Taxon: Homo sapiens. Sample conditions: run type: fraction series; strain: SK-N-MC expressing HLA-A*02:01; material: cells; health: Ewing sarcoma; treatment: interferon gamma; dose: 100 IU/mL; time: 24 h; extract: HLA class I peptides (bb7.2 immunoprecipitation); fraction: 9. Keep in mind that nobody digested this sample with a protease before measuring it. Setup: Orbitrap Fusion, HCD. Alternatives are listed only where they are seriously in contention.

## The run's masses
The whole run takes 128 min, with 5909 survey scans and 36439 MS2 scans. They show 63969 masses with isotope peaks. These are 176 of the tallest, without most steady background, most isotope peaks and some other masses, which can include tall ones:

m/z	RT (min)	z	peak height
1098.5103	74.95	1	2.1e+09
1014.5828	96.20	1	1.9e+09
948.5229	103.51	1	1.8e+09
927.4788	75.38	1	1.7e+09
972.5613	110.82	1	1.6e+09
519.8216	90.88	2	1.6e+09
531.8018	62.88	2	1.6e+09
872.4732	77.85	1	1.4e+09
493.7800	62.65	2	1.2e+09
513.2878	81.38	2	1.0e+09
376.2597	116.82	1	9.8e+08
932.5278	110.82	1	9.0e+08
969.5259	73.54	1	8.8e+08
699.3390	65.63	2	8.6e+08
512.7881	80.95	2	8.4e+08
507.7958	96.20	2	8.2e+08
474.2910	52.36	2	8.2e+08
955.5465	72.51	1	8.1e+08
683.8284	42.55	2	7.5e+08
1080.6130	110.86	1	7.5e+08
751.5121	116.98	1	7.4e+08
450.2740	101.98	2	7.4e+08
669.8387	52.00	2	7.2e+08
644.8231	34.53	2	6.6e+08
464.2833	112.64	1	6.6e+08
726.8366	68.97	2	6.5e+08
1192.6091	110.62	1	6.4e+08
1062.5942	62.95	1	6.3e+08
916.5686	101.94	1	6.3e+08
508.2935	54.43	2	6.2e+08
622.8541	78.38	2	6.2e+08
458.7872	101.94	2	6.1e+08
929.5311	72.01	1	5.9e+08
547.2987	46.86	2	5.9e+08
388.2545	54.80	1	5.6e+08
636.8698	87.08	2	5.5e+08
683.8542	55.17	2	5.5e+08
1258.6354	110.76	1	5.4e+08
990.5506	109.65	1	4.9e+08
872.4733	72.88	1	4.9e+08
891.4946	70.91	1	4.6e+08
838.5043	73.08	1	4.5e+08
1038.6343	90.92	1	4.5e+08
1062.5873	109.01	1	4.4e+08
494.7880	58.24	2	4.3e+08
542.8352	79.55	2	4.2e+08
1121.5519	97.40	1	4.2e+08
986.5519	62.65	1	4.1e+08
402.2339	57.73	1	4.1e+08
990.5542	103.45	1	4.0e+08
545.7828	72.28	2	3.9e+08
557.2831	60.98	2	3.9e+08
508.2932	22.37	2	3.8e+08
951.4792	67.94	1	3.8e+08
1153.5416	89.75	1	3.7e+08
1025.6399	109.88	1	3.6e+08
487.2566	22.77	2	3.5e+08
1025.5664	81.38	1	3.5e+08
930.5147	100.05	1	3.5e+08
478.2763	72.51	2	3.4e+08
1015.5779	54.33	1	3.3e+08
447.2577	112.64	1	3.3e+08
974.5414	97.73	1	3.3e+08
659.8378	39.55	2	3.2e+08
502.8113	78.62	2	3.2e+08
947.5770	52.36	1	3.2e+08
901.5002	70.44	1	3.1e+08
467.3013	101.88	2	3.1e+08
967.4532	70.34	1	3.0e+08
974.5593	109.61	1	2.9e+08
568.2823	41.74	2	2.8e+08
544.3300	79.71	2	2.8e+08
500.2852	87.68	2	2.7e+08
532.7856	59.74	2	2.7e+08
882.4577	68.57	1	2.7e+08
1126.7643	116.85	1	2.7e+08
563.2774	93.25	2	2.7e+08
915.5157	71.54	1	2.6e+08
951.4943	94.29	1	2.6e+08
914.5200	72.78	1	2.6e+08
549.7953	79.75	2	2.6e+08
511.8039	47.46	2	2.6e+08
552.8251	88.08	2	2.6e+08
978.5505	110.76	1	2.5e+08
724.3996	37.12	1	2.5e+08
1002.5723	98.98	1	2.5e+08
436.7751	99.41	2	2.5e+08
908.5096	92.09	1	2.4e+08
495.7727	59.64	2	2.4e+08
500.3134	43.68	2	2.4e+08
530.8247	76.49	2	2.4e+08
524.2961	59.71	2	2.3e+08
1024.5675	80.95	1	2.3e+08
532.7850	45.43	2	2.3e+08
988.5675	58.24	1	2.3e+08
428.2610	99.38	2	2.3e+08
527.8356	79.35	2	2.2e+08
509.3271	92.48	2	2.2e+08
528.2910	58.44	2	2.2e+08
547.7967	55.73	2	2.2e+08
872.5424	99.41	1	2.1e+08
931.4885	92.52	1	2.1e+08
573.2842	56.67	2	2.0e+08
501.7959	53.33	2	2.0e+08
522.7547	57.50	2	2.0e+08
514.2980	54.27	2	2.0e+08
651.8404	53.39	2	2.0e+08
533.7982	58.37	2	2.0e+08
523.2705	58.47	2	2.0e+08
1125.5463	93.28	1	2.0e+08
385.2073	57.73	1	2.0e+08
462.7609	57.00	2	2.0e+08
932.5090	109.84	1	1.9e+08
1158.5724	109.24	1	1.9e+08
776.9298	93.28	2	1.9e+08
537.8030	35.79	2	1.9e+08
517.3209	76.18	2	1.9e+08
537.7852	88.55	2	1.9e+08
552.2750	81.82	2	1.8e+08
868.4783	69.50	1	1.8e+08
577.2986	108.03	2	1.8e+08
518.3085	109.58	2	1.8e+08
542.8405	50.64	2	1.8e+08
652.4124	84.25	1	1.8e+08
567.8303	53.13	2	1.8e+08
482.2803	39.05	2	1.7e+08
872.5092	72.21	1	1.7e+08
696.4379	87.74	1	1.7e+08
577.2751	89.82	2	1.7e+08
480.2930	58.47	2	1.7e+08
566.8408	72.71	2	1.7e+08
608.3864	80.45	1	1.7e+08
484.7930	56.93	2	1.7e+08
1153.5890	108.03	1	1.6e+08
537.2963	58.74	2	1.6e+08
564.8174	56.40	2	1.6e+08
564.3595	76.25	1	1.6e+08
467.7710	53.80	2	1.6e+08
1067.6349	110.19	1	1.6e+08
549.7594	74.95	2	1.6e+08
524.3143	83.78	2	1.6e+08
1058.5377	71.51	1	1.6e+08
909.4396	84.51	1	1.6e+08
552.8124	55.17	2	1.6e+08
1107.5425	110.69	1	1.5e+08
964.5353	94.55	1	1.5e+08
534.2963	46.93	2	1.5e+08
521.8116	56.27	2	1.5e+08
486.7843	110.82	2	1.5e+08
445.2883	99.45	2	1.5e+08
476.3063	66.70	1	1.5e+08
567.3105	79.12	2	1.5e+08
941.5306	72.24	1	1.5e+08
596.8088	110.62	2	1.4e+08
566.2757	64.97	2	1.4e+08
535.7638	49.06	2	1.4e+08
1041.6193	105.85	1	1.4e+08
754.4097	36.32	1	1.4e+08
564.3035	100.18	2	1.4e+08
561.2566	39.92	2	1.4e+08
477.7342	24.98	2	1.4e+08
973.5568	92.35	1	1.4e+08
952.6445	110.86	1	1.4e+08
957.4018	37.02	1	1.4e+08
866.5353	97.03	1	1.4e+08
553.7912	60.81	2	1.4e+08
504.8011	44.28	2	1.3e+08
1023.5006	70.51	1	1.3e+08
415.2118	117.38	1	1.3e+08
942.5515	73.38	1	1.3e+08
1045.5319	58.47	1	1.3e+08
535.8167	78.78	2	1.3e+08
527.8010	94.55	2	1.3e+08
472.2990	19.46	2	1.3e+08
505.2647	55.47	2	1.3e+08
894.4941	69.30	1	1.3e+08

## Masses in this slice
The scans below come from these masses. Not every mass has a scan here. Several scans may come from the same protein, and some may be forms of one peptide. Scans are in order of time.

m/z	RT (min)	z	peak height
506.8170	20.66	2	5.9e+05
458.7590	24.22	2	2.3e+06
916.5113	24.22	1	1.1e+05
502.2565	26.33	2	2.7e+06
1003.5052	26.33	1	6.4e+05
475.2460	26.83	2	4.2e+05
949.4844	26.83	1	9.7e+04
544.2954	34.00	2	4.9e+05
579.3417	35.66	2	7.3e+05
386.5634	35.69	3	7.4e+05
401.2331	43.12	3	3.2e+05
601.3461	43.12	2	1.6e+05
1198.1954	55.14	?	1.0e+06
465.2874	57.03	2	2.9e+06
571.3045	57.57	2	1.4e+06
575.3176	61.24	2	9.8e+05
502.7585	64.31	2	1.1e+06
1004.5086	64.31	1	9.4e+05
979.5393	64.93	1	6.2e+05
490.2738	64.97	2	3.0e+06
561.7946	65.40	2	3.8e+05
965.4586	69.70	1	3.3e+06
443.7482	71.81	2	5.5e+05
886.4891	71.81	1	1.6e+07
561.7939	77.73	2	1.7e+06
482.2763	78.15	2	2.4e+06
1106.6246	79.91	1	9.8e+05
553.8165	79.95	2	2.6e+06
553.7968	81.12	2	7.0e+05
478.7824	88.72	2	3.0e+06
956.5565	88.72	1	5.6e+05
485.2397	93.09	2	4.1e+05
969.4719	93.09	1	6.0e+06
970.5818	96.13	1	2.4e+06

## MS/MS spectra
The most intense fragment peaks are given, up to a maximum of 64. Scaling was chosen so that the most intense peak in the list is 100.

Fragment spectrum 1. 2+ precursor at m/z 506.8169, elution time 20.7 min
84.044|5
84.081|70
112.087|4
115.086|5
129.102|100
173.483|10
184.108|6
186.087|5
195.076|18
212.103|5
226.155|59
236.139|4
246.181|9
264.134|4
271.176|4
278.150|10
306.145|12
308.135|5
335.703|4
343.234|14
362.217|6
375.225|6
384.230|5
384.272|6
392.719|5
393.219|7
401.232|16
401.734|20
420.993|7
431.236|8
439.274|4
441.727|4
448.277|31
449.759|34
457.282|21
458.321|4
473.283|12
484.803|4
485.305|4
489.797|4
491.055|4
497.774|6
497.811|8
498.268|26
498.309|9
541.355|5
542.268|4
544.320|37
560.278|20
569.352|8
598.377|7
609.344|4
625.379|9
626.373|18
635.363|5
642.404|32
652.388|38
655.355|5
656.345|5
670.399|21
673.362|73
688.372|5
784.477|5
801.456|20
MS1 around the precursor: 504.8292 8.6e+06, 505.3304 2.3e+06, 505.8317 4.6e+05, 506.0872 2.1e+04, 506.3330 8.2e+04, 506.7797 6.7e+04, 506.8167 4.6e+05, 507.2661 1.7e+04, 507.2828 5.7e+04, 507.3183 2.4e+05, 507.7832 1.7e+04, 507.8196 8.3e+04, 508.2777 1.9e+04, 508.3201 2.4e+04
Ions assigned:
ion	m/z
y2 +KV	246.18
y3 +P	343.23
b3 +KVR	384.27
b5 +GQ	569.35
b6 +T	670.40
b6(2+)	335.70
b7(2+) +P	384.23
b8(2+) +K	448.28
b6-H2O	652.39
b7-H2O(2+)	375.23
b8-H2O(2+)	439.27
a5	541.36
a6	642.40
precursor-H2O(2+)	497.81
Q-NH3 immonium	84.04
K-NH3 immonium	84.08
R-NH3 immonium	112.09
precursor-H2O(2+) M+1	498.31
Top candidate: KVRGQTPKV - 99%

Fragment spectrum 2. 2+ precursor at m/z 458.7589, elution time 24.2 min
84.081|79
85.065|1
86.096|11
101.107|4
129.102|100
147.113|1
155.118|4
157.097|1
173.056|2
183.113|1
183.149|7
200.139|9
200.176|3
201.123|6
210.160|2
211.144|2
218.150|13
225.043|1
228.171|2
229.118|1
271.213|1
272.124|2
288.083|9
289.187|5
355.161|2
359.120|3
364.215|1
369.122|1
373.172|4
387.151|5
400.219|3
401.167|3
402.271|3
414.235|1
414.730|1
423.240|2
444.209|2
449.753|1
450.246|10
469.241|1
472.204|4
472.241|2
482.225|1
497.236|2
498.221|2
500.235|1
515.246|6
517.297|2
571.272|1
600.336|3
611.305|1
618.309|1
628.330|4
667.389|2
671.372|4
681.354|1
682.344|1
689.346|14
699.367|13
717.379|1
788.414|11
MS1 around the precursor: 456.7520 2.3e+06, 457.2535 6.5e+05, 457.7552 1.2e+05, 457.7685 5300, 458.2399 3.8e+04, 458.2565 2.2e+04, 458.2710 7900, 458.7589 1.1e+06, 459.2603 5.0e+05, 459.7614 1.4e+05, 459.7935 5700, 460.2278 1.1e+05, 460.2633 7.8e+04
Ions assigned:
ion	m/z
y2 +KA	218.15
y3 +A	289.19
y4 +I	402.27
y5 +D	517.30
y7 +GD	689.35
y8 +V	788.41
b2 +KV	228.17
b4 +GD	400.22
b5 +D	515.25
b6 +I	628.33
b7 +A	699.37
b8(2+) +K	414.24
y2-H2O	200.14
y2-NH3	201.12
b2-H2O	210.16
b2-NH3	211.14
b5-H2O	497.24
b5-NH3	498.22
b6-NH3	611.31
b7-H2O	681.35
b7-NH3	682.34
a1	101.11
a2	200.18
a6	600.34
a7	671.37
precursor-H2O(2+)	449.75
precursor-NH3(2+)	450.25
int VGD	272.12
int GDD	288.08
int VGDD	387.15
int GDDI	401.17
K-NH3 immonium	84.08
L/I immonium	86.10
Top candidate: KVGDDIAKA - 99%

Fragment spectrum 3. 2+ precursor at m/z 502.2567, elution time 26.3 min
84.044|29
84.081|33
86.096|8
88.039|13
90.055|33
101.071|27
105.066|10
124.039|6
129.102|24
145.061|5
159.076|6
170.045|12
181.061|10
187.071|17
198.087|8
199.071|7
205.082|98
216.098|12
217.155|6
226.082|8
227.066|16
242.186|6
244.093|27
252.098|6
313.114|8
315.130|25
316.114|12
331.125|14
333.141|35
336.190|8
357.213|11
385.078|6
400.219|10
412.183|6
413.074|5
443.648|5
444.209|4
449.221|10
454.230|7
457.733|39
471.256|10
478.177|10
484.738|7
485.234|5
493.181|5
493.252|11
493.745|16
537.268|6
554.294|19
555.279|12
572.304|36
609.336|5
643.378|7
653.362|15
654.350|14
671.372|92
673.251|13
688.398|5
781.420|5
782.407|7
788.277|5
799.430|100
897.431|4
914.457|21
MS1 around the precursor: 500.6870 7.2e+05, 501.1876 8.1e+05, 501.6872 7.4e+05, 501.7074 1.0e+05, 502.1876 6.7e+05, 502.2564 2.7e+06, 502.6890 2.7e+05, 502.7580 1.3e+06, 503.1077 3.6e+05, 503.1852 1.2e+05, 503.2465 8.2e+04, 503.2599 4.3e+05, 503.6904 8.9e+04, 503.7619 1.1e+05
Ions assigned:
ion	m/z
y1 +A	90.06
y2 +D	205.08
y3 +Q	333.14
b2 +KL	242.19
b3 +D	357.21
b4 +N	471.26
b5 +T	572.30
b6 +V	671.37
b6(2+)	336.19
b7 +Q	799.43
b7(2+)	400.22
b8 +D	914.46
b8(2+)	457.73
y2-H2O	187.07
y3-H2O	315.13
y3-NH3	316.11
b4-NH3	454.23
b5-H2O	554.29
b5-NH3	555.28
b6-H2O	653.36
b6-NH3	654.35
b7-H2O	781.42
b7-NH3	782.41
b8-NH3	897.43
b8-NH3(2+)	449.22
a6	643.38
precursor-H2O(2+)	493.25
precursor-NH3(2+)	493.75
int NT-H2O	198.09
int NT	216.10
int QD	244.09
int DNT-H2O	313.11
int DNT	331.13
int LDNT	444.21
Q-NH3 immonium	84.04
K-NH3 immonium	84.08
L/I immonium	86.10
D immonium	88.04
Q immonium	101.07
Top candidate: KLDNTVQDA - 99%

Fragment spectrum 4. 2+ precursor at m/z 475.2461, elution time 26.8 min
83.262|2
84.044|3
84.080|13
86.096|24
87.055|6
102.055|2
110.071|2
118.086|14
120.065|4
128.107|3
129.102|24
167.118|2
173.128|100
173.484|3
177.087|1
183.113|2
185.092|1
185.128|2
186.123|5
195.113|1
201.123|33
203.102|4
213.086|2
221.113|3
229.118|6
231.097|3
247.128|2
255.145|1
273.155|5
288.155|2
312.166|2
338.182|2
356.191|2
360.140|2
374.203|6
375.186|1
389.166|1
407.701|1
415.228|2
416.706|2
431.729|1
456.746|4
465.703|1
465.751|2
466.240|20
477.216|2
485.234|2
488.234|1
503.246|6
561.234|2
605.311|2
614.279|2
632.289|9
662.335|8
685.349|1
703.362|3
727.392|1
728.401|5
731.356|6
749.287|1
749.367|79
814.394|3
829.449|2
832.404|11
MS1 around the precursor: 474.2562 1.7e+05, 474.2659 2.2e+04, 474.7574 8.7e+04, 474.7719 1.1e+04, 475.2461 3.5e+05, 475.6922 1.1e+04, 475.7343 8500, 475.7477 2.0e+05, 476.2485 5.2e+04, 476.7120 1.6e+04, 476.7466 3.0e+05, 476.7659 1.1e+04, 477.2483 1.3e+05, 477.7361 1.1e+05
Ions assigned:
ion	m/z
y1 +V	118.09
y2 +E	247.13
y4 +TE	477.22
y5 +K	605.31
y6 +G	662.34
y7 +S	749.37
y7(2+)	375.19
y8(2+) +L	431.73
b2 +SL	201.12
b3 +S	288.16
b7	703.36
b8 +E	832.40
b8(2+)	416.71
y2-H2O	229.12
y7-H2O	731.36
b2-H2O	183.11
b7-H2O	685.35
b8-H2O	814.39
b8-H2O(2+)	407.70
a2	173.13
precursor-H2O(2+)	466.24
int GK	186.12
int TE-CO	203.10
int TE-H2O	213.09
int TE	231.10
int SGK-H2O	255.15
int SGK	273.16
int TEE	360.14
int SGKT	374.20
int KTEE	488.23
E-H2O immonium	84.04
K-NH3 immonium	84.08
L/I immonium	86.10
E immonium	102.06
Top candidate: SLSGKTEEV - 99%

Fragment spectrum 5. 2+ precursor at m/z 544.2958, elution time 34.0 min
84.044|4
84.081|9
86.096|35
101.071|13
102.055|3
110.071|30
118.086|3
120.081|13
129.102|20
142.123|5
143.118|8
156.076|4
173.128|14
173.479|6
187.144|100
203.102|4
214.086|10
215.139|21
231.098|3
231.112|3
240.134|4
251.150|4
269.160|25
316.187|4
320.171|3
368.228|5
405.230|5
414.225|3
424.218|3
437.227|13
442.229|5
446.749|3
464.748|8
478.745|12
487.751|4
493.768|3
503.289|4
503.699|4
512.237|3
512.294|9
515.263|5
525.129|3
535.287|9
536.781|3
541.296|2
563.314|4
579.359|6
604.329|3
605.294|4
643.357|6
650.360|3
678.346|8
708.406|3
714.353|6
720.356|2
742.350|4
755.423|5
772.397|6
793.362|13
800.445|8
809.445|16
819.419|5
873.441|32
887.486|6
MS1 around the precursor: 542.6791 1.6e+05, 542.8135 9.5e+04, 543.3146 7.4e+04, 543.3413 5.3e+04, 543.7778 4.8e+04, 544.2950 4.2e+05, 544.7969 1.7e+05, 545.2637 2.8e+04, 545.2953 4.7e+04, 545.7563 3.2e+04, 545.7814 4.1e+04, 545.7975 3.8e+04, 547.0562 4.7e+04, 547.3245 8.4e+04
Ions assigned:
ion	m/z
y2 +HI	269.16
y3 +V	368.23
y4 +M[Oxidation]	515.26
y5 +K	643.36
y6 +E	772.40
y7 +T	873.44
y7(2+)	437.23
y8(2+) +L	493.77
b2 +TL	215.14
b3 +T	316.19
b6 +EKM[Oxidation]	720.36
b7 +V	819.42
b8(2+) +H	478.75
y2-H2O	251.15
y5-CH4SO	579.36
y6-CH4SO	708.41
y7-CH4SO	809.45
y7-CH4SO(2+)	405.23
b7-CH4SO	755.42
a2	187.14
precursor-CH4SO(2+)	512.29
precursor-H2O(2+)	535.29
int TE-CO	203.10
int TE	231.10
E-H2O immonium	84.04
K-NH3 immonium	84.08
L/I immonium	86.10
E immonium	102.06
H immonium	110.07
Top candidate: TLTEKM[Oxidation]VHI - 99%

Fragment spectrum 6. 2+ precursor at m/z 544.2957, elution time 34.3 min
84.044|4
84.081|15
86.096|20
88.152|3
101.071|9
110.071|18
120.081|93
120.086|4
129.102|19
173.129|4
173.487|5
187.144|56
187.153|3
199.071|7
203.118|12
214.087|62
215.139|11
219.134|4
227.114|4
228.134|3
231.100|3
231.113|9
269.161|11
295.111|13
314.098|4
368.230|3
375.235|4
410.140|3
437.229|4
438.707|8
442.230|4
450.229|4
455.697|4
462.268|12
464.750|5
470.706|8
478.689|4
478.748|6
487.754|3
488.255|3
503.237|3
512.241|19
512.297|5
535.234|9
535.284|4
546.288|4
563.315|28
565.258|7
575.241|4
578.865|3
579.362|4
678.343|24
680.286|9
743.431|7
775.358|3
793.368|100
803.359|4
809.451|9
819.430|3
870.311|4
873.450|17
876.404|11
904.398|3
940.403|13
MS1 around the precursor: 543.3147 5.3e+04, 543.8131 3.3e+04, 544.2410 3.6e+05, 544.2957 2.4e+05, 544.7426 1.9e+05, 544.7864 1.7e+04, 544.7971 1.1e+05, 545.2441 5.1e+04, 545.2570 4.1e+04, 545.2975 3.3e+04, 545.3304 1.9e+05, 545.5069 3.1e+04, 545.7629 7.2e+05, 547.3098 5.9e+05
The same precursor as scan 5 and at about the same time. Recurring here: scan 5's b2, b7, b8(2+), y2, y3, y7 and y7(2+).
Ions assigned:
ion	m/z
y2 +HI	269.16
y3 +V	368.23
y7	873.45
y7(2+)	437.23
b2 +TL	215.14
b7	819.43
b8(2+) +H	478.75
y5-CH4SO	579.36
y7-CH4SO	809.45
a2	187.14
precursor-CH4SO(2+)	512.30
E-H2O immonium	84.04
K-NH3 immonium	84.08
L/I immonium	86.10
H immonium	110.07
Top candidate: TLTEKM[Oxidation]VHI - 90%
Probably co-isolated: FM[Oxidation]DDTSRSI, 2+, precursor 544.24. Ions: y2 219.13, b2 295.11, y3 375.24, b3 410.14, y4 462.27, y5 563.32, y6 678.34, y7 793.37, y8 940.40

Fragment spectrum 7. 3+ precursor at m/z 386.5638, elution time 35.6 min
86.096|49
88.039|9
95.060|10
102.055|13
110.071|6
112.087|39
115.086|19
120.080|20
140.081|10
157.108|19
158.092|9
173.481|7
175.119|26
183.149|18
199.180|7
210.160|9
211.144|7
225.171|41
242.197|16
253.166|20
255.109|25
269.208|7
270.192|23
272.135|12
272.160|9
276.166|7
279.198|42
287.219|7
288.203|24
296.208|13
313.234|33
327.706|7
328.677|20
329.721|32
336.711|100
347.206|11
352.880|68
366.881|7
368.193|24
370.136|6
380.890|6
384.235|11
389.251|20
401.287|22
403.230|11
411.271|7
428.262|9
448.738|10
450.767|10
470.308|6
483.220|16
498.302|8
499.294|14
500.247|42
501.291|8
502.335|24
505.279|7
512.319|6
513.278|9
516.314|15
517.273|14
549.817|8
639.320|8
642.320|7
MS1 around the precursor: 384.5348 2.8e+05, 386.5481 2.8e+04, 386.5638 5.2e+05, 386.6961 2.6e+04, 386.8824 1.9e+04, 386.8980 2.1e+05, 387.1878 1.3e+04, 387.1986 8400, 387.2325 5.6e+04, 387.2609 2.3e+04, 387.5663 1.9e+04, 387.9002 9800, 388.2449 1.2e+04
Ions assigned:
ion	m/z
y2 +RT	276.17
y3 +I	389.25
y4 +I	502.34
y5(2+) +R	329.72
y8(2+) +LDD	501.29
b2 +RL	270.19
b4 +DD	500.25
b5(2+) +R	328.68
y1-H2O	102.06
b2-NH3	253.17
b3-NH3	368.19
b4-NH3	483.22
b5-NH3	639.32
a2	242.20
precursor-NH3(3+)	380.89
int DRII	498.30
L/I immonium	86.10
D immonium	88.04
R-NH3 immonium	112.09
Top candidate: RLDDRIIRT - 99%

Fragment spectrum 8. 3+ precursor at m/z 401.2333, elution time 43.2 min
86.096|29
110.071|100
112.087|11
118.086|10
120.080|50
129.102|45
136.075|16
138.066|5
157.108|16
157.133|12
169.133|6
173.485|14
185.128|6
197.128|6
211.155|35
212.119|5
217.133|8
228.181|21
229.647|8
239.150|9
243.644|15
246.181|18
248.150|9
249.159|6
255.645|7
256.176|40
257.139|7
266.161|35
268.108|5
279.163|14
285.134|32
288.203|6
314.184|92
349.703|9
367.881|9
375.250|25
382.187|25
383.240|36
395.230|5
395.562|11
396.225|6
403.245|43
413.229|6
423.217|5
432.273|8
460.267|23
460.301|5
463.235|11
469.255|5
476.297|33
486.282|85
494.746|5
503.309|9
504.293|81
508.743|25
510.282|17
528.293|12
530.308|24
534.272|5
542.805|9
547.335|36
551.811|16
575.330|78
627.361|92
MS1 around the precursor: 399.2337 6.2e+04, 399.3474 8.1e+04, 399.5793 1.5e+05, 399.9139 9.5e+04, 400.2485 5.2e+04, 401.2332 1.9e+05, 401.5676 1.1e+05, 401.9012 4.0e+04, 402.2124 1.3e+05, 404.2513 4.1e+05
Ions assigned:
ion	m/z
y1 +V	118.09
y2 +K	246.18
y3 +H	383.24
y4 +F	530.31
y5 +P	627.36
y5(2+)	314.18
y6(2+) +A	349.70
b2 +RV	256.18
b3 +F	403.25
b4 +T	504.29
b5 +A	575.33
b9(2+)	542.81
b2-NH3	239.15
b2-NH3(2+)	120.08
b4-H2O	486.28
b4-H2O(2+)	243.64
b5-H2O(2+)	279.16
a2	228.18
a3	375.25
a4	476.30
a5	547.34
precursor-H2O(3+)	395.23
int FH-CO	257.14
int HK	266.16
int FH	285.13
int PFH	382.19
int FHK	413.23
int PFHK	510.28
H immonium	110.07
R-NH3 immonium	112.09
Top candidate: RVFTAPFHKV - 99%

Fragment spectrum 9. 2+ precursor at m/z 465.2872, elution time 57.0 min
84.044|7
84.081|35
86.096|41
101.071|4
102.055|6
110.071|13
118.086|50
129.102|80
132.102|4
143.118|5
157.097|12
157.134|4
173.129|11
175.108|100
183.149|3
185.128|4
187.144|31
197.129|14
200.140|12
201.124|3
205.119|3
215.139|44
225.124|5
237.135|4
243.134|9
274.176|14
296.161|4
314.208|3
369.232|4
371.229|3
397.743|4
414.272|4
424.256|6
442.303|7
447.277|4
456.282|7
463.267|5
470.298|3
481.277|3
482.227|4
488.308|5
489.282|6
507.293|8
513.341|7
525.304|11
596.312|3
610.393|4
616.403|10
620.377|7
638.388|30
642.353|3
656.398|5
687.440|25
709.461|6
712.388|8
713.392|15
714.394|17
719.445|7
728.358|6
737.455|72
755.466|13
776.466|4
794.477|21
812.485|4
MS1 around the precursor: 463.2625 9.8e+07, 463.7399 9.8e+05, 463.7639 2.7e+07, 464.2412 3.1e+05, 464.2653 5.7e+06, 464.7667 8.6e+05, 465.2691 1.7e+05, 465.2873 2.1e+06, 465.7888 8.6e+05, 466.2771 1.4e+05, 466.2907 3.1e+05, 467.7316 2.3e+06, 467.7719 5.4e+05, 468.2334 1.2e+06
Ions assigned:
ion	m/z
y1 +V	118.09
y2 +G	175.11
y3 +V	274.18
y5 +TL	488.31
y6 +K	616.40
y7 +A	687.44
b2 +EL	243.13
b6	656.40
b7 +V	755.47
b8 +G	812.49
y2-H2O	157.10
y5-H2O	470.30
b2-H2O	225.12
b3-H2O	296.16
b4-H2O	424.26
b5-H2O	525.30
b6-H2O	638.39
b7-H2O	737.46
b7-H2O(2+)	369.23
b8-H2O	794.48
b8-H2O(2+)	397.74
a1	102.06
a2	215.14
precursor-H2O(2+)	456.28
int LA-CO	157.13
int LA	185.13
int AK	200.14
int TLV	314.21
int TLVG	371.23
int LAKT	414.27
int KTLV	442.30
E-H2O immonium	84.04
K-NH3 immonium	84.08
L/I immonium	86.10
Top candidate: ELAKTLVGV - 99%

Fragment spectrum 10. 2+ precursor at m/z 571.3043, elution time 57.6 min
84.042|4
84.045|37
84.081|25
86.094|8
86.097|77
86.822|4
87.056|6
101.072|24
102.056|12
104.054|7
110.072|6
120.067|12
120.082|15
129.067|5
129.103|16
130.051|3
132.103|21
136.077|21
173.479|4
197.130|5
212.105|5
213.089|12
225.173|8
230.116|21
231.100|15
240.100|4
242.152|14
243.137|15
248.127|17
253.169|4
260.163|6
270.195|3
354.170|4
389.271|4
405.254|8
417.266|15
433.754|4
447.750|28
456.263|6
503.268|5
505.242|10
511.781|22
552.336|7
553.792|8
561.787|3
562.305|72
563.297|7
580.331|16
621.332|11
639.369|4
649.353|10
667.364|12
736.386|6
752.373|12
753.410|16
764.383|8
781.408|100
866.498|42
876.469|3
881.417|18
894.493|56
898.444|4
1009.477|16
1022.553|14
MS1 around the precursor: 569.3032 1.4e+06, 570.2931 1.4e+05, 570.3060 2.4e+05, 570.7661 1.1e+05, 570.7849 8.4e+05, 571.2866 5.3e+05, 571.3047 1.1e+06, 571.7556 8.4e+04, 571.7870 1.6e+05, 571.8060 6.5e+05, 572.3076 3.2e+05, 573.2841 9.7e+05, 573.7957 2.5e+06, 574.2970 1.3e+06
Ions assigned:
ion	m/z
y1 +T	120.07
y2 +Q	248.13
b2 +RL	270.20
b3 +F	417.27
b4 +Y	580.33
b5 +S	667.36
b6 +N	781.41
b7 +I	894.49
b7(2+)	447.75
b8 +Q	1022.55
b8(2+)	511.78
y1-H2O	102.06
y2-H2O	230.12
y2-NH3	231.10
b2-NH3	253.17
b5-H2O	649.35
b6-NH3	764.38
b8-NH3(2+)	503.27
a3	389.27
a4	552.34
a5	639.37
a6	753.41
a7	866.50
precursor-H2O(2+)	562.31
int IQ	242.15
Q-NH3 immonium	84.05
L/I immonium	86.10
N immonium	87.06
Q immonium	101.07
F immonium	120.08
Y immonium	136.08
Top candidate: RLFYSNIQT - 99%

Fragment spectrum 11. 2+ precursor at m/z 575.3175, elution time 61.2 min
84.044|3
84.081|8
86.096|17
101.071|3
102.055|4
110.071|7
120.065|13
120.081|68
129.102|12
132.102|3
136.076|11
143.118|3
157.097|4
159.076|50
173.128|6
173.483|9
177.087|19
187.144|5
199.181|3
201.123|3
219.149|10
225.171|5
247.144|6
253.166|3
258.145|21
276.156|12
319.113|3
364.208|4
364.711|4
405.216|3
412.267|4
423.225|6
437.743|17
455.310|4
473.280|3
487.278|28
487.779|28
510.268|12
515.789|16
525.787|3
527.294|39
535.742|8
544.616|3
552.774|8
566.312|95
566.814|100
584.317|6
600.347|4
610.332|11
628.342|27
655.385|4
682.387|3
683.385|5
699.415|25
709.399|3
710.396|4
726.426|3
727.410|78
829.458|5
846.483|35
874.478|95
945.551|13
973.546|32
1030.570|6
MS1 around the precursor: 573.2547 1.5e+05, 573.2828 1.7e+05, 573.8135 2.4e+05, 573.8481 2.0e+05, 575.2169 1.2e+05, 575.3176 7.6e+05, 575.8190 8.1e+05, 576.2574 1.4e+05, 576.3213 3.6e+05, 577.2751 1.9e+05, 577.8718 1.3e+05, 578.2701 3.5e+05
Ions assigned:
ion	m/z
y1 +T	120.07
y2 +G	177.09
y3 +V	276.16
y4 +F	423.23
b4	412.27
b5 +D	527.29
b6 +T	628.34
b7 +V	727.41
b7(2+)	364.21
b8 +F	874.48
b8(2+)	437.74
b9 +V	973.55
b9(2+)	487.28
b10 +G	1030.57
b10(2+)	515.79
y1-H2O	102.06
y2-H2O	159.08
y3-H2O	258.15
y4-H2O	405.22
b2-NH3	253.17
b5-NH3	510.27
b6-H2O	610.33
b7-H2O	709.40
a6	600.35
a7	699.42
a8	846.48
a9	945.55
precursor-H2O(2+)	566.31
int VG-CO	129.10
int VG	157.10
int TV-CO	173.13
int TV	201.12
int VF-CO	219.15
int VF	247.14
L/I immonium	86.10
F immonium	120.08
b9(2+) M+1	487.78
precursor-H2O(2+) M+1	566.81
Top candidate: RLAADTVFVGT - 99%

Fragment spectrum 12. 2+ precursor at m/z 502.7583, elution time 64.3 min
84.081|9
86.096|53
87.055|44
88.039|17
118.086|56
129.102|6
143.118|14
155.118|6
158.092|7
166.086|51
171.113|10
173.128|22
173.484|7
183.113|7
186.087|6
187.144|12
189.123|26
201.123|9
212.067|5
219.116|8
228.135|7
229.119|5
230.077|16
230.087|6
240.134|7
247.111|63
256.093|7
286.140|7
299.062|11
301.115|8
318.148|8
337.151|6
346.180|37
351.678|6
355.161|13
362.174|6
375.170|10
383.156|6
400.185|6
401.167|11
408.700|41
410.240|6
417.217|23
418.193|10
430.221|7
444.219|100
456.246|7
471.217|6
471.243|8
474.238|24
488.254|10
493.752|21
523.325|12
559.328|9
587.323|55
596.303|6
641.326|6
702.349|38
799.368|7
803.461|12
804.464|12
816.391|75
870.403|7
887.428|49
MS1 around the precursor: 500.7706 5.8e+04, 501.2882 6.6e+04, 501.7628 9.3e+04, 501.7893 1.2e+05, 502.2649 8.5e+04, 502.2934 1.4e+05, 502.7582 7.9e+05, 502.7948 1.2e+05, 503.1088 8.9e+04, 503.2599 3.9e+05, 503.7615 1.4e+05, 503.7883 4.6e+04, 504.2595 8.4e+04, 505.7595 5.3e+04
Ions assigned:
ion	m/z
y1 +V	118.09
y2 +A	189.12
y4 +DN	418.19
b2 +VM[Oxidation]	247.11
b3 +V	346.18
b4 +A	417.22
b5 +G	474.24
b6 +L	587.32
b7 +D	702.35
b8 +N	816.39
b9 +A	887.43
y2-H2O	171.11
y3-NH3	286.14
y4-H2O	400.19
y4-NH3	401.17
y7-H2O	641.33
b2-CH4SO	183.11
b5-CH4SO	410.24
b6-CH4SO	523.33
b8-NH3	799.37
b9-NH3	870.40
a2	219.12
a6	559.33
precursor-H2O(2+)	493.75
int NA-CO	158.09
int NA	186.09
int LD-CO	201.12
int VAG	228.14
int LD	229.12
int DN	230.08
int DNA	301.12
int M[Oxidation]VA	318.15
int M[Oxidation]VAG	375.17
L/I immonium	86.10
N immonium	87.06
D immonium	88.04
Top candidate: VM[Oxidation]VAGLDNAV - 99%

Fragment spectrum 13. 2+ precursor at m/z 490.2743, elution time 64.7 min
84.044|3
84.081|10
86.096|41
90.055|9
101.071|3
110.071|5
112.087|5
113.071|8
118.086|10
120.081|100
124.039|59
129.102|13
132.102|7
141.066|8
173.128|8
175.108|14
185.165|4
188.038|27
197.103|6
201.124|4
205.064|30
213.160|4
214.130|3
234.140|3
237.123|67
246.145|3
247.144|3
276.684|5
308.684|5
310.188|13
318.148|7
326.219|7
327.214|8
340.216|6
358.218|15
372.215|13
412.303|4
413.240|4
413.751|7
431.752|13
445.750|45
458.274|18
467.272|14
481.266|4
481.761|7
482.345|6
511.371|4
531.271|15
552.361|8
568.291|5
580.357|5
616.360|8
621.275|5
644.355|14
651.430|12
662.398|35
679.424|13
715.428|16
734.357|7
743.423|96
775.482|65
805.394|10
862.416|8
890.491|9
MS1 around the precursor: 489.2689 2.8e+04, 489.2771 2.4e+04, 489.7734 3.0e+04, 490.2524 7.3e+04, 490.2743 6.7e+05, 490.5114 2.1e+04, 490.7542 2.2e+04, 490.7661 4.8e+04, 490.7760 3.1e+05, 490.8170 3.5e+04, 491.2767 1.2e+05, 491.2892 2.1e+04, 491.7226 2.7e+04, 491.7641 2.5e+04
Ions assigned:
ion	m/z
y1 +A	90.06
y2 +F	237.12
y6	662.40
y7 +L	775.48
b2 +GM[Oxidation]	205.06
b3 +L	318.15
b5 +GR	531.27
b6 +I	644.36
b7 +V	743.42
b7(2+)	372.22
b8 +F	890.49
b8(2+)	445.75
b2-CH4SO	141.07
b5-CH4SO	467.27
b6-CH4SO	580.36
b7-CH4SO	679.42
a6	616.36
a7	715.43
precursor-CH4SO(2+)	458.27
precursor-H2O(2+)	481.27
precursor-NH3(2+)	481.76
int IV-CO	185.17
int IV	213.16
int GR	214.13
int VF	247.14
int LGR	327.21
L/I immonium	86.10
R-NH3 immonium	112.09
F immonium	120.08
Top candidate: GM[Oxidation]LGRIVFA - 99%

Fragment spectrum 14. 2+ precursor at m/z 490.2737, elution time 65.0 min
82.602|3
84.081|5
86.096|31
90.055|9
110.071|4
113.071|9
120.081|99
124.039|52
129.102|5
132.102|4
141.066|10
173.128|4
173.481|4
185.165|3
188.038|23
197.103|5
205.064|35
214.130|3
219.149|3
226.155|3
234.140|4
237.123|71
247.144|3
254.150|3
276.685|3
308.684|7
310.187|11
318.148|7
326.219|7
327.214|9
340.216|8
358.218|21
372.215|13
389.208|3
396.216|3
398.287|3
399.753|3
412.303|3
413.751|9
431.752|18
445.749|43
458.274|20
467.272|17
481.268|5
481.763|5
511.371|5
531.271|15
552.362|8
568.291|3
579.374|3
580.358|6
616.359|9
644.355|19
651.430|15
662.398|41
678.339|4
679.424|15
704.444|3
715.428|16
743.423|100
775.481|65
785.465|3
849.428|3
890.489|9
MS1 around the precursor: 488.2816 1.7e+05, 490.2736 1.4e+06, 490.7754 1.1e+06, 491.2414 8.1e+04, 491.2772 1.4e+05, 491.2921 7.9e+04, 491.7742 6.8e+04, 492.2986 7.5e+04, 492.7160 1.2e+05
Same precursor as scan 13 and at about the same time. Shared peaks include scan 13's b7, b7(2+), b8, b8(2+), y1, y2, y6 and y7.
Ions assigned:
ion	m/z
y1 +A	90.06
y2 +F	237.12
y6	662.40
y7 +L	775.48
b2 +GM[Oxidation]	205.06
b3 +L	318.15
b5 +GR	531.27
b6 +I	644.36
b7 +V	743.42
b7(2+)	372.22
b8 +F	890.49
b8(2+)	445.75
b2-CH4SO	141.07
b3-CH4SO	254.15
b5-CH4SO	467.27
b6-CH4SO	580.36
b7-CH4SO	679.42
a6	616.36
a7	715.43
precursor-CH4SO(2+)	458.27
precursor-H2O(2+)	481.27
precursor-NH3(2+)	481.76
int GR	214.13
int VF-CO	219.15
int VF	247.14
int LGR	327.21
L/I immonium	86.10
F immonium	120.08
Top candidate: GM[Oxidation]LGRIVFA - 99%

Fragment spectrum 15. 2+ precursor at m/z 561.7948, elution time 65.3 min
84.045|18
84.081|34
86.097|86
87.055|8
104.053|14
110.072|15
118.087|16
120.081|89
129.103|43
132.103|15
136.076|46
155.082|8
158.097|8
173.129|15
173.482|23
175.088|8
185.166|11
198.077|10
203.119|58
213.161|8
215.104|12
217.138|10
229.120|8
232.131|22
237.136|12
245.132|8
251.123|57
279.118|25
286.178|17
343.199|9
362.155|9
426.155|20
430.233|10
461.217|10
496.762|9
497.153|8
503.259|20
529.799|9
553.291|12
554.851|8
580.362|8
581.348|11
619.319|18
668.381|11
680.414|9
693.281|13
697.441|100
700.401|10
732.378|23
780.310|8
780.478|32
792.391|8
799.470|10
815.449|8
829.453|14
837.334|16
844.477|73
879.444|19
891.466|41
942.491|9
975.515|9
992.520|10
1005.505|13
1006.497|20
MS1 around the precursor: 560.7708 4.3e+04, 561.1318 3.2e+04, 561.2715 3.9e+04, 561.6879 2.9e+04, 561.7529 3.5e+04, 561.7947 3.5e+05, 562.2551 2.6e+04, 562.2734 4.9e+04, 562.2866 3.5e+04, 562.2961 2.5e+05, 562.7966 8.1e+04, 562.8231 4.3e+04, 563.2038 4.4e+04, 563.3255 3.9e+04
Ions assigned:
ion	m/z
y1 +V	118.09
y2 +N	232.13
y6	697.44
y7 +M[Oxidation]	844.48
y8 +M	975.52
b2 +FM	279.12
b3 +M[Oxidation]	426.16
b6 +PRI	792.39
b7 +V	891.47
b8 +N	1005.51
b8(2+)	503.26
y2-NH3	215.10
y6-NH3	680.41
y7-CH4SO	780.48
b3-CH4SO	362.16
a2	251.12
precursor-CH4SO(2+)	529.80
precursor-NH3(2+)	553.29
int IV-CO	185.17
int IV	213.16
int PRIVN	580.36
L/I immonium	86.10
N immonium	87.06
M immonium	104.05
F immonium	120.08
Top candidate: FMM[Oxidation]PRIVNV - 99%

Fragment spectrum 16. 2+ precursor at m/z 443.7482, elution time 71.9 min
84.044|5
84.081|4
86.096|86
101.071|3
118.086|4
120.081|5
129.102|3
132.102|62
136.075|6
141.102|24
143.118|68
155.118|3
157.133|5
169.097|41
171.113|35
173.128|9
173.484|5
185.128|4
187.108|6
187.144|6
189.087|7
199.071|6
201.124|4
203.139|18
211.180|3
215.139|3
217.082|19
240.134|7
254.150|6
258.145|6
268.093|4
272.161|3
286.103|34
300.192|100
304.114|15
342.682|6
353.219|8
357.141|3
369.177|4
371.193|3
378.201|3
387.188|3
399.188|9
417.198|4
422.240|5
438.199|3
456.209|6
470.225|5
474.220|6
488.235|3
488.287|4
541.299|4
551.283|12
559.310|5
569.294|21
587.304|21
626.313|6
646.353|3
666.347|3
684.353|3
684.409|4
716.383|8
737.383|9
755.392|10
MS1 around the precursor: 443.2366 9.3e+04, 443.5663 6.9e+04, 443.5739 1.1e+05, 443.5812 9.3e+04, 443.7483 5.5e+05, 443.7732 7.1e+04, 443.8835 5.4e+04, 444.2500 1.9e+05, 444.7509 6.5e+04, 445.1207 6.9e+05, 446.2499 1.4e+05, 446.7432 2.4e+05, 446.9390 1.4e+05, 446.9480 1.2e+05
Ions assigned:
ion	m/z
y1 +L	132.10
y2 +A	203.14
y3 +P	300.19
y7	716.38
b2 +AV	171.11
b3 +S	258.15
b4 +E	387.19
b5 +S	474.22
b6 +I	587.30
b7 +P	684.35
b8 +A	755.39
y2-H2O	185.13
b3-H2O	240.13
b4-H2O	369.18
b5-H2O	456.21
b6-H2O	569.29
b7-H2O	666.35
b8-H2O	737.38
a2	143.12
a6	559.31
int PA-CO	141.10
int PA	169.10
int SI-CO	173.13
int VS	187.11
int SE-CO	189.09
int SE-H2O	199.07
int SI	201.12
int SE	217.08
int SES-H2O	286.10
int SES	304.11
int SESI	417.20
E-H2O immonium	84.04
L/I immonium	86.10
Top candidate: AVSESIPAL - 99%

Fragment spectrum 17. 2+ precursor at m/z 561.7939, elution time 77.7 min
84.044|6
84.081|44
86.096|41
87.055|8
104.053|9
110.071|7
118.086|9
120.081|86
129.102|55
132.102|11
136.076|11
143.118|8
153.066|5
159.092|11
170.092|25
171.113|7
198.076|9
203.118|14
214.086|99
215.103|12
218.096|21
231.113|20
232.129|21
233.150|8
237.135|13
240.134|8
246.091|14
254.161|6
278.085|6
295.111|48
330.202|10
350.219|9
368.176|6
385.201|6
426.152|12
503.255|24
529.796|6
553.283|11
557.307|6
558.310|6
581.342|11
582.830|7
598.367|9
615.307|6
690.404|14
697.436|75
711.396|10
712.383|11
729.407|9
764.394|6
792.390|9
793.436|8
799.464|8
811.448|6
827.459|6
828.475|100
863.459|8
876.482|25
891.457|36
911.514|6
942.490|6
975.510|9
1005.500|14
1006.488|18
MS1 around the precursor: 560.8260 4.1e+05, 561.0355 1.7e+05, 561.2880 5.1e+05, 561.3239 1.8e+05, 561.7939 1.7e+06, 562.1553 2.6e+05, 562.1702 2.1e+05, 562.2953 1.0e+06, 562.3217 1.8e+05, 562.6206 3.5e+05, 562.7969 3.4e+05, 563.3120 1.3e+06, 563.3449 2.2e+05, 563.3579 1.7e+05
Same precursor as scan 15, but 12 min later. A modification may sit on another residue here, which would move the fragments between the two sites. Recurring here: scan 15's b6, b7, b8, b8(2+), y1, y2, y6 and y8.
Ions assigned:
ion	m/z
y1 +V	118.09
y2 +N	232.13
y6	697.44
y7 +M	828.48
y8 +M[Oxidation]	975.51
b2 +FM[Oxidation]	295.11
b3 +M	426.15
b6 +PRI	792.39
b7 +V	891.46
b8 +N	1005.50
b8(2+)	503.26
y2-NH3	215.10
y7-NH3	811.45
y8-CH4SO	911.51
b2-CH4SO	231.11
b5-CH4SO	615.31
b7-CH4SO	827.46
a6	764.39
a7	863.46
precursor-CH4SO(2+)	529.80
precursor-NH3(2+)	553.28
int PR	254.16
int MPR	385.20
L/I immonium	86.10
N immonium	87.06
M immonium	104.05
F immonium	120.08
Top candidate: FM[Oxidation]MPRIVNV - 99%

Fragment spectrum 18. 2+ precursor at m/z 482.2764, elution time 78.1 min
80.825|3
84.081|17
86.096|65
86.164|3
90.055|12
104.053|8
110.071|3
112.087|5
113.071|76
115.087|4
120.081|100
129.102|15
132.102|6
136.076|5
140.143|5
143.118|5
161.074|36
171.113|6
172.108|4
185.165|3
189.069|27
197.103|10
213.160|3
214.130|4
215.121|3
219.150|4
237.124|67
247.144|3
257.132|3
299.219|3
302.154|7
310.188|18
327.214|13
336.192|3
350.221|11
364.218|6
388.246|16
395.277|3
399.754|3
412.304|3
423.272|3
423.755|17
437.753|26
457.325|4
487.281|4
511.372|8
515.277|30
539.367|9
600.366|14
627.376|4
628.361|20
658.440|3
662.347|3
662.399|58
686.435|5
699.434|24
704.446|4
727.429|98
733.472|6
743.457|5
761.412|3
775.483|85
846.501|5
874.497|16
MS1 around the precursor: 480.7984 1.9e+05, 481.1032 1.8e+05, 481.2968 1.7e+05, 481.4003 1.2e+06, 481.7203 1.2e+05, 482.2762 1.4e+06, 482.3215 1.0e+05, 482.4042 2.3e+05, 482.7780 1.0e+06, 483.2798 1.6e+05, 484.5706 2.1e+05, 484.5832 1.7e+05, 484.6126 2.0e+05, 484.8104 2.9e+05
Against scan 14, this peptide measures about 15.99 Da lighter. Shared peaks include scan 14's y1, y2, y6 and y7. Moved by the same mass: scan 14's b2 to 189.07, b3 to 302.15, b5 to 515.28, b6 to 628.36, b7 to 727.43.
Ions assigned:
ion	m/z
y1 +A	90.06
y2 +F	237.12
y3 +V	336.19
y6 +GRI	662.40
y7 +L	775.48
y7(2+)	388.25
b2 +GM	189.07
b3 +L	302.15
b5 +GR	515.28
b6 +I	628.36
b7 +V	727.43
b7(2+)	364.22
b8 +F	874.50
b8(2+)	437.75
a2	161.07
a5	487.28
a6	600.37
a7	699.43
a8	846.50
int LG-CO	143.12
int LG	171.11
int IV-CO	185.17
int IV	213.16
int GR	214.13
int VF-CO	219.15
int VF	247.14
int LGR	327.21
L/I immonium	86.10
M immonium	104.05
R-NH3 immonium	112.09
F immonium	120.08
Top candidate: GMLGRIVFA - 99%

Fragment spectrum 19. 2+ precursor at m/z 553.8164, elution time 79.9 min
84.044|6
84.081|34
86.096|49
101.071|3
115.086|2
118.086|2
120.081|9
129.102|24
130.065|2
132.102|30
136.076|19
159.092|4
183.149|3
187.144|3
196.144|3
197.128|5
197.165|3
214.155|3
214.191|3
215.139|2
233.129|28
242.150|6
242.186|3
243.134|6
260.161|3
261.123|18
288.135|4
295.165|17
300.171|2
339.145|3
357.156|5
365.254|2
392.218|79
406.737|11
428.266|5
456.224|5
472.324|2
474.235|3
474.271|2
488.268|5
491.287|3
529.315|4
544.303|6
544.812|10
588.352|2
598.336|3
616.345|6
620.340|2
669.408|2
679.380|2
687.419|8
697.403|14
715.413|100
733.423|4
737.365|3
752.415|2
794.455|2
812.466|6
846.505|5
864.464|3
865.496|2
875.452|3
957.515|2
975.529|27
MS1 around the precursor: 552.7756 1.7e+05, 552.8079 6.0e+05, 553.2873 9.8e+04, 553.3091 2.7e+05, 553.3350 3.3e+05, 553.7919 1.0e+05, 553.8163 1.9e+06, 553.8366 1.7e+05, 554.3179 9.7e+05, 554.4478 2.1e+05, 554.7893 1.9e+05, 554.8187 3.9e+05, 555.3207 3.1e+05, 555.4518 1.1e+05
Ions assigned:
ion	m/z
y1 +L	132.10
y2 +Y	295.17
y3 +P	392.22
y4 +V	491.29
b2 +KI	242.19
b3 +W	428.27
b4 +T	529.32
b5 +S	616.35
b6 +V	715.41
b7 +P	812.47
b7(2+)	406.74
b8 +Y	975.53
b8(2+)	488.27
b5-H2O	598.34
b6-H2O	697.40
b7-H2O	794.46
b8-H2O	957.52
a2	214.19
a5	588.35
a6	687.42
precursor-H2O(2+)	544.81
int VP	197.13
int PY-CO	233.13
int PY	261.12
int WT	288.14
int IW	300.17
int WTSV	474.24
K-NH3 immonium	84.08
L/I immonium	86.10
Y immonium	136.08
W immonium	159.09
Top candidate: KIWTSVPYL - 99%

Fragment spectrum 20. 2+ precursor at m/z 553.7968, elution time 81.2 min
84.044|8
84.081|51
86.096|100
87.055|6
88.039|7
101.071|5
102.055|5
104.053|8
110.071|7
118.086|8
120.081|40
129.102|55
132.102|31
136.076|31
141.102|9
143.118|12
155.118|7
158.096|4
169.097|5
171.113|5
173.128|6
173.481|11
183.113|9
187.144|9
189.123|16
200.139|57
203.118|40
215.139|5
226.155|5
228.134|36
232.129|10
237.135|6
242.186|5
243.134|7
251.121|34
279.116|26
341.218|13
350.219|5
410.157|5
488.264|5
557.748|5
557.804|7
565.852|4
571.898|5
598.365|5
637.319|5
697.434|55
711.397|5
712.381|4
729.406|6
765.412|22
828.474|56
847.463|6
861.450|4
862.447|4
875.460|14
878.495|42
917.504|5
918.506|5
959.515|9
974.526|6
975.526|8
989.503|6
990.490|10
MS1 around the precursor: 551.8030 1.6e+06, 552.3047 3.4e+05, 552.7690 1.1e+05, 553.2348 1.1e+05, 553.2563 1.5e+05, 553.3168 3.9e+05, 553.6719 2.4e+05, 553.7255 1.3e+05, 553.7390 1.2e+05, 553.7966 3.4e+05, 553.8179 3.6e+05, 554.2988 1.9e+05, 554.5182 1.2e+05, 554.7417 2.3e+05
Relative to scan 17, this peptide measures about 15.99 Da lighter. The peaks in common include scan 17's y1, y2, y6 and y7. Shifted by that mass: scan 17's b2 to 279.12, b3 to 410.16, b7 to 875.46, b8 to 989.50, y8 to 959.52.
Ions assigned:
ion	m/z
y1 +V	118.09
y2 +N	232.13
y6	697.43
y7 +M	828.47
y8 +M	959.52
b2 +FM	279.12
b3 +M	410.16
b7	875.46
b8 +N	989.50
a2	251.12
a7	847.46
L/I immonium	86.10
N immonium	87.06
M immonium	104.05
F immonium	120.08
Top candidate: FMMPRIVNV - 99%
Probably co-isolated: NLIKLGDYGL, 2+, precursor 553.32. Ions: y1 132.10, y2 189.12, b2 228.13, b3 341.22, y6 637.32, y7 765.41, y8 878.50, b8 917.50, b9 974.53

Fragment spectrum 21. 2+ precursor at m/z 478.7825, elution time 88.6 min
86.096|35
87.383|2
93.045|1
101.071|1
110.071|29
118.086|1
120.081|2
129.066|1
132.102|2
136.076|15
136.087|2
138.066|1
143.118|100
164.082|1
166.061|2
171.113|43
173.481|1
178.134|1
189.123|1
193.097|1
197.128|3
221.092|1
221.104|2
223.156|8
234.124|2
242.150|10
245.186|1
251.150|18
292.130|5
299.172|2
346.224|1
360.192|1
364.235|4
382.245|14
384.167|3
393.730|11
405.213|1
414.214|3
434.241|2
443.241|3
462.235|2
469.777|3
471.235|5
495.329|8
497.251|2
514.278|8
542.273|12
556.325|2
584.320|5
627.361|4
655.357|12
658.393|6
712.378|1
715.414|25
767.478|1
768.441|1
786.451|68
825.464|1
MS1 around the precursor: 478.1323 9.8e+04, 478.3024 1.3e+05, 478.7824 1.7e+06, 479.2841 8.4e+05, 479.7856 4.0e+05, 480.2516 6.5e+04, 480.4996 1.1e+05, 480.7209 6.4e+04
Ions assigned:
ion	m/z
y1 +L	132.10
y2 +L	245.19
y3 +H	382.25
y4 +L	495.33
y5 +Y	658.39
y6 +G	715.41
y7 +A	786.45
y7(2+)	393.73
b2 +GI	171.11
b3 +A	242.15
b4 +G	299.17
b5 +Y	462.24
b7 +LH	712.38
b8 +L	825.46
y3-H2O	364.24
a2	143.12
a5	434.24
precursor-H2O(2+)	469.78
int AG-CO	101.07
int AG	129.07
int GY-CO	193.10
int GY	221.09
int LH-CO	223.16
int LH	251.15
int AGY	292.13
int IAGY	405.21
int YLH	414.21
int GYLH	471.24
L/I immonium	86.10
H immonium	110.07
Y immonium	136.08
Top candidate: GIAGYLHLL - 99%

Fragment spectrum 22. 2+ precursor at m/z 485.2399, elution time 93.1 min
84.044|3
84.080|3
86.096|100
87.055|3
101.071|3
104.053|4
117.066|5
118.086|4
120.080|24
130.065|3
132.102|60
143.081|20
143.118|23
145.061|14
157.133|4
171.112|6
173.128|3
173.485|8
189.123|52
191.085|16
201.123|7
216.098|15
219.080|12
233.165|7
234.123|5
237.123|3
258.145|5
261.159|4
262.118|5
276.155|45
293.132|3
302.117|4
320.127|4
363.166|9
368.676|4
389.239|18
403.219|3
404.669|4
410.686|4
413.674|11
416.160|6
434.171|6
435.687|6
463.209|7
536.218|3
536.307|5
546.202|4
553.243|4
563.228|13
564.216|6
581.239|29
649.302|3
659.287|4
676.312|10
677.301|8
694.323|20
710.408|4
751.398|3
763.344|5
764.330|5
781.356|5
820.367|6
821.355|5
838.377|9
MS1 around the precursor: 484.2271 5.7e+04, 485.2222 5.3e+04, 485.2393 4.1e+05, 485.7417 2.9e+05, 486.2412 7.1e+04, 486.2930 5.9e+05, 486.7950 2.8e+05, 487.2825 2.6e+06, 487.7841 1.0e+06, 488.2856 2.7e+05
Ions assigned:
ion	m/z
y1 +L	132.10
y2 +G	189.12
y3 +S	276.16
y4 +I	389.24
y5 +F	536.31
y7 +TN	751.40
b2 +SM	219.08
b3 +T	320.13
b4 +N	434.17
b5 +F	581.24
b6 +I	694.32
b7 +S	781.36
b8 +G	838.38
y2-H2O	171.11
y3-H2O	258.15
b3-H2O	302.12
b4-H2O	416.16
b5-H2O	563.23
b5-NH3	564.22
b6-H2O	676.31
b6-NH3	677.30
b7-H2O	763.34
b7-NH3	764.33
b8-H2O	820.37
b8-NH3	821.36
a2	191.09
a5	553.24
int SG-CO	117.07
int SG	145.06
int IS-CO	173.13
int IS	201.12
int TN	216.10
int FI-CO	233.17
int NF-CO	234.12
int FI	261.16
int NF	262.12
int TNF	363.17
L/I immonium	86.10
N immonium	87.06
M immonium	104.05
F immonium	120.08
Top candidate: SMTNFISGL - 99%

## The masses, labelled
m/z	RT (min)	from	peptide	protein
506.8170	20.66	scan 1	KVRGQTPKV	FAU
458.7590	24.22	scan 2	KVGDDIAKA	RPL12
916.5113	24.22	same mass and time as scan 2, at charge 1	KVGDDIAKA	RPL12
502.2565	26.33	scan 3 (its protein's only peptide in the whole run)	KLDNTVQDA	USP4 (rests on one peptide)
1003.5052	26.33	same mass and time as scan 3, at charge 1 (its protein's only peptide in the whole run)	KLDNTVQDA	USP4 (rests on one peptide)
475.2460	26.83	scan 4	SLSGKTEEV	MGA
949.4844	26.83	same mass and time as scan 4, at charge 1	SLSGKTEEV	MGA
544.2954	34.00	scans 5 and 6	TLTEKM[Oxidation]VHI	RFWD3
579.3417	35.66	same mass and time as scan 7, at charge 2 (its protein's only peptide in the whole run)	RLDDRIIRT	NCBP2 (rests on one peptide)
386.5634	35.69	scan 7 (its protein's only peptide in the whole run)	RLDDRIIRT	NCBP2 (rests on one peptide)
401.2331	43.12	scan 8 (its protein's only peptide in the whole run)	RVFTAPFHKV	XPR1 (rests on one peptide)
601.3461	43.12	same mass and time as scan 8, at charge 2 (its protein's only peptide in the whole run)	RVFTAPFHKV	XPR1 (rests on one peptide)
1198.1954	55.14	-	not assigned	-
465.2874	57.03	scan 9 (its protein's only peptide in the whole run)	ELAKTLVGV	TYMP (rests on one peptide)
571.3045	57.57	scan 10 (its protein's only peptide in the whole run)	RLFYSNIQT	POLR2A (rests on one peptide)
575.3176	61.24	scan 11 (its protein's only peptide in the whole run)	RLAADTVFVGT	TSPYL5 (rests on one peptide)
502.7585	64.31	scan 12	VM[Oxidation]VAGLDNAV	UTP18
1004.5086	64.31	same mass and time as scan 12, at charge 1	VM[Oxidation]VAGLDNAV	UTP18
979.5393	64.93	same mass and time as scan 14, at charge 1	GM[Oxidation]LGRIVFA	RUSF1
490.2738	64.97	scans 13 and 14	GM[Oxidation]LGRIVFA	RUSF1
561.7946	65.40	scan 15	FMM[Oxidation]PRIVNV	MGA
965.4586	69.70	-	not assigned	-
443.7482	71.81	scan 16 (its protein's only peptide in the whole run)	AVSESIPAL	CAP2 (rests on one peptide)
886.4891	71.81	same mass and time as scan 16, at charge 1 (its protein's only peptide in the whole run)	AVSESIPAL	CAP2 (rests on one peptide)
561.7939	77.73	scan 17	FM[Oxidation]MPRIVNV	MGA
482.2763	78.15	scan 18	GMLGRIVFA	RUSF1
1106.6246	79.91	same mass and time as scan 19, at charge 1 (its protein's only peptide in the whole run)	KIWTSVPYL	PCSK7 (rests on one peptide)
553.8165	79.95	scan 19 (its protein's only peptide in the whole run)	KIWTSVPYL	PCSK7 (rests on one peptide)
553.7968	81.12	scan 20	FMMPRIVNV	MGA
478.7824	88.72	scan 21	GIAGYLHLL	UTP18
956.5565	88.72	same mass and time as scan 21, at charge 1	GIAGYLHLL	UTP18
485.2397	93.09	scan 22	SMTNFISGL	RFWD3
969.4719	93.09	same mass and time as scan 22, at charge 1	SMTNFISGL	RFWD3
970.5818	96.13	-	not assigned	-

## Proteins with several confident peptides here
- Scans 4, 15, 17 and 20: 2 peptides of MAX gene-associated protein (MGA, Q8IWI9). These scans cover residues 2501-2509 and 2646-2654 of its 3065 residues.
- Scans 5, 6 and 22: 2 peptides of E3 ubiquitin-protein ligase RFWD3 (RFWD3, Q6PCD5). These scans cover residues 119-127 and 762-770 of its 774 residues.
- Scans 12 and 21: 2 peptides of U3 small nucleolar RNA-associated protein 18 homolog (UTP18, Q9Y5J1). These scans cover residues 266-275 and 360-368 of its 556 residues.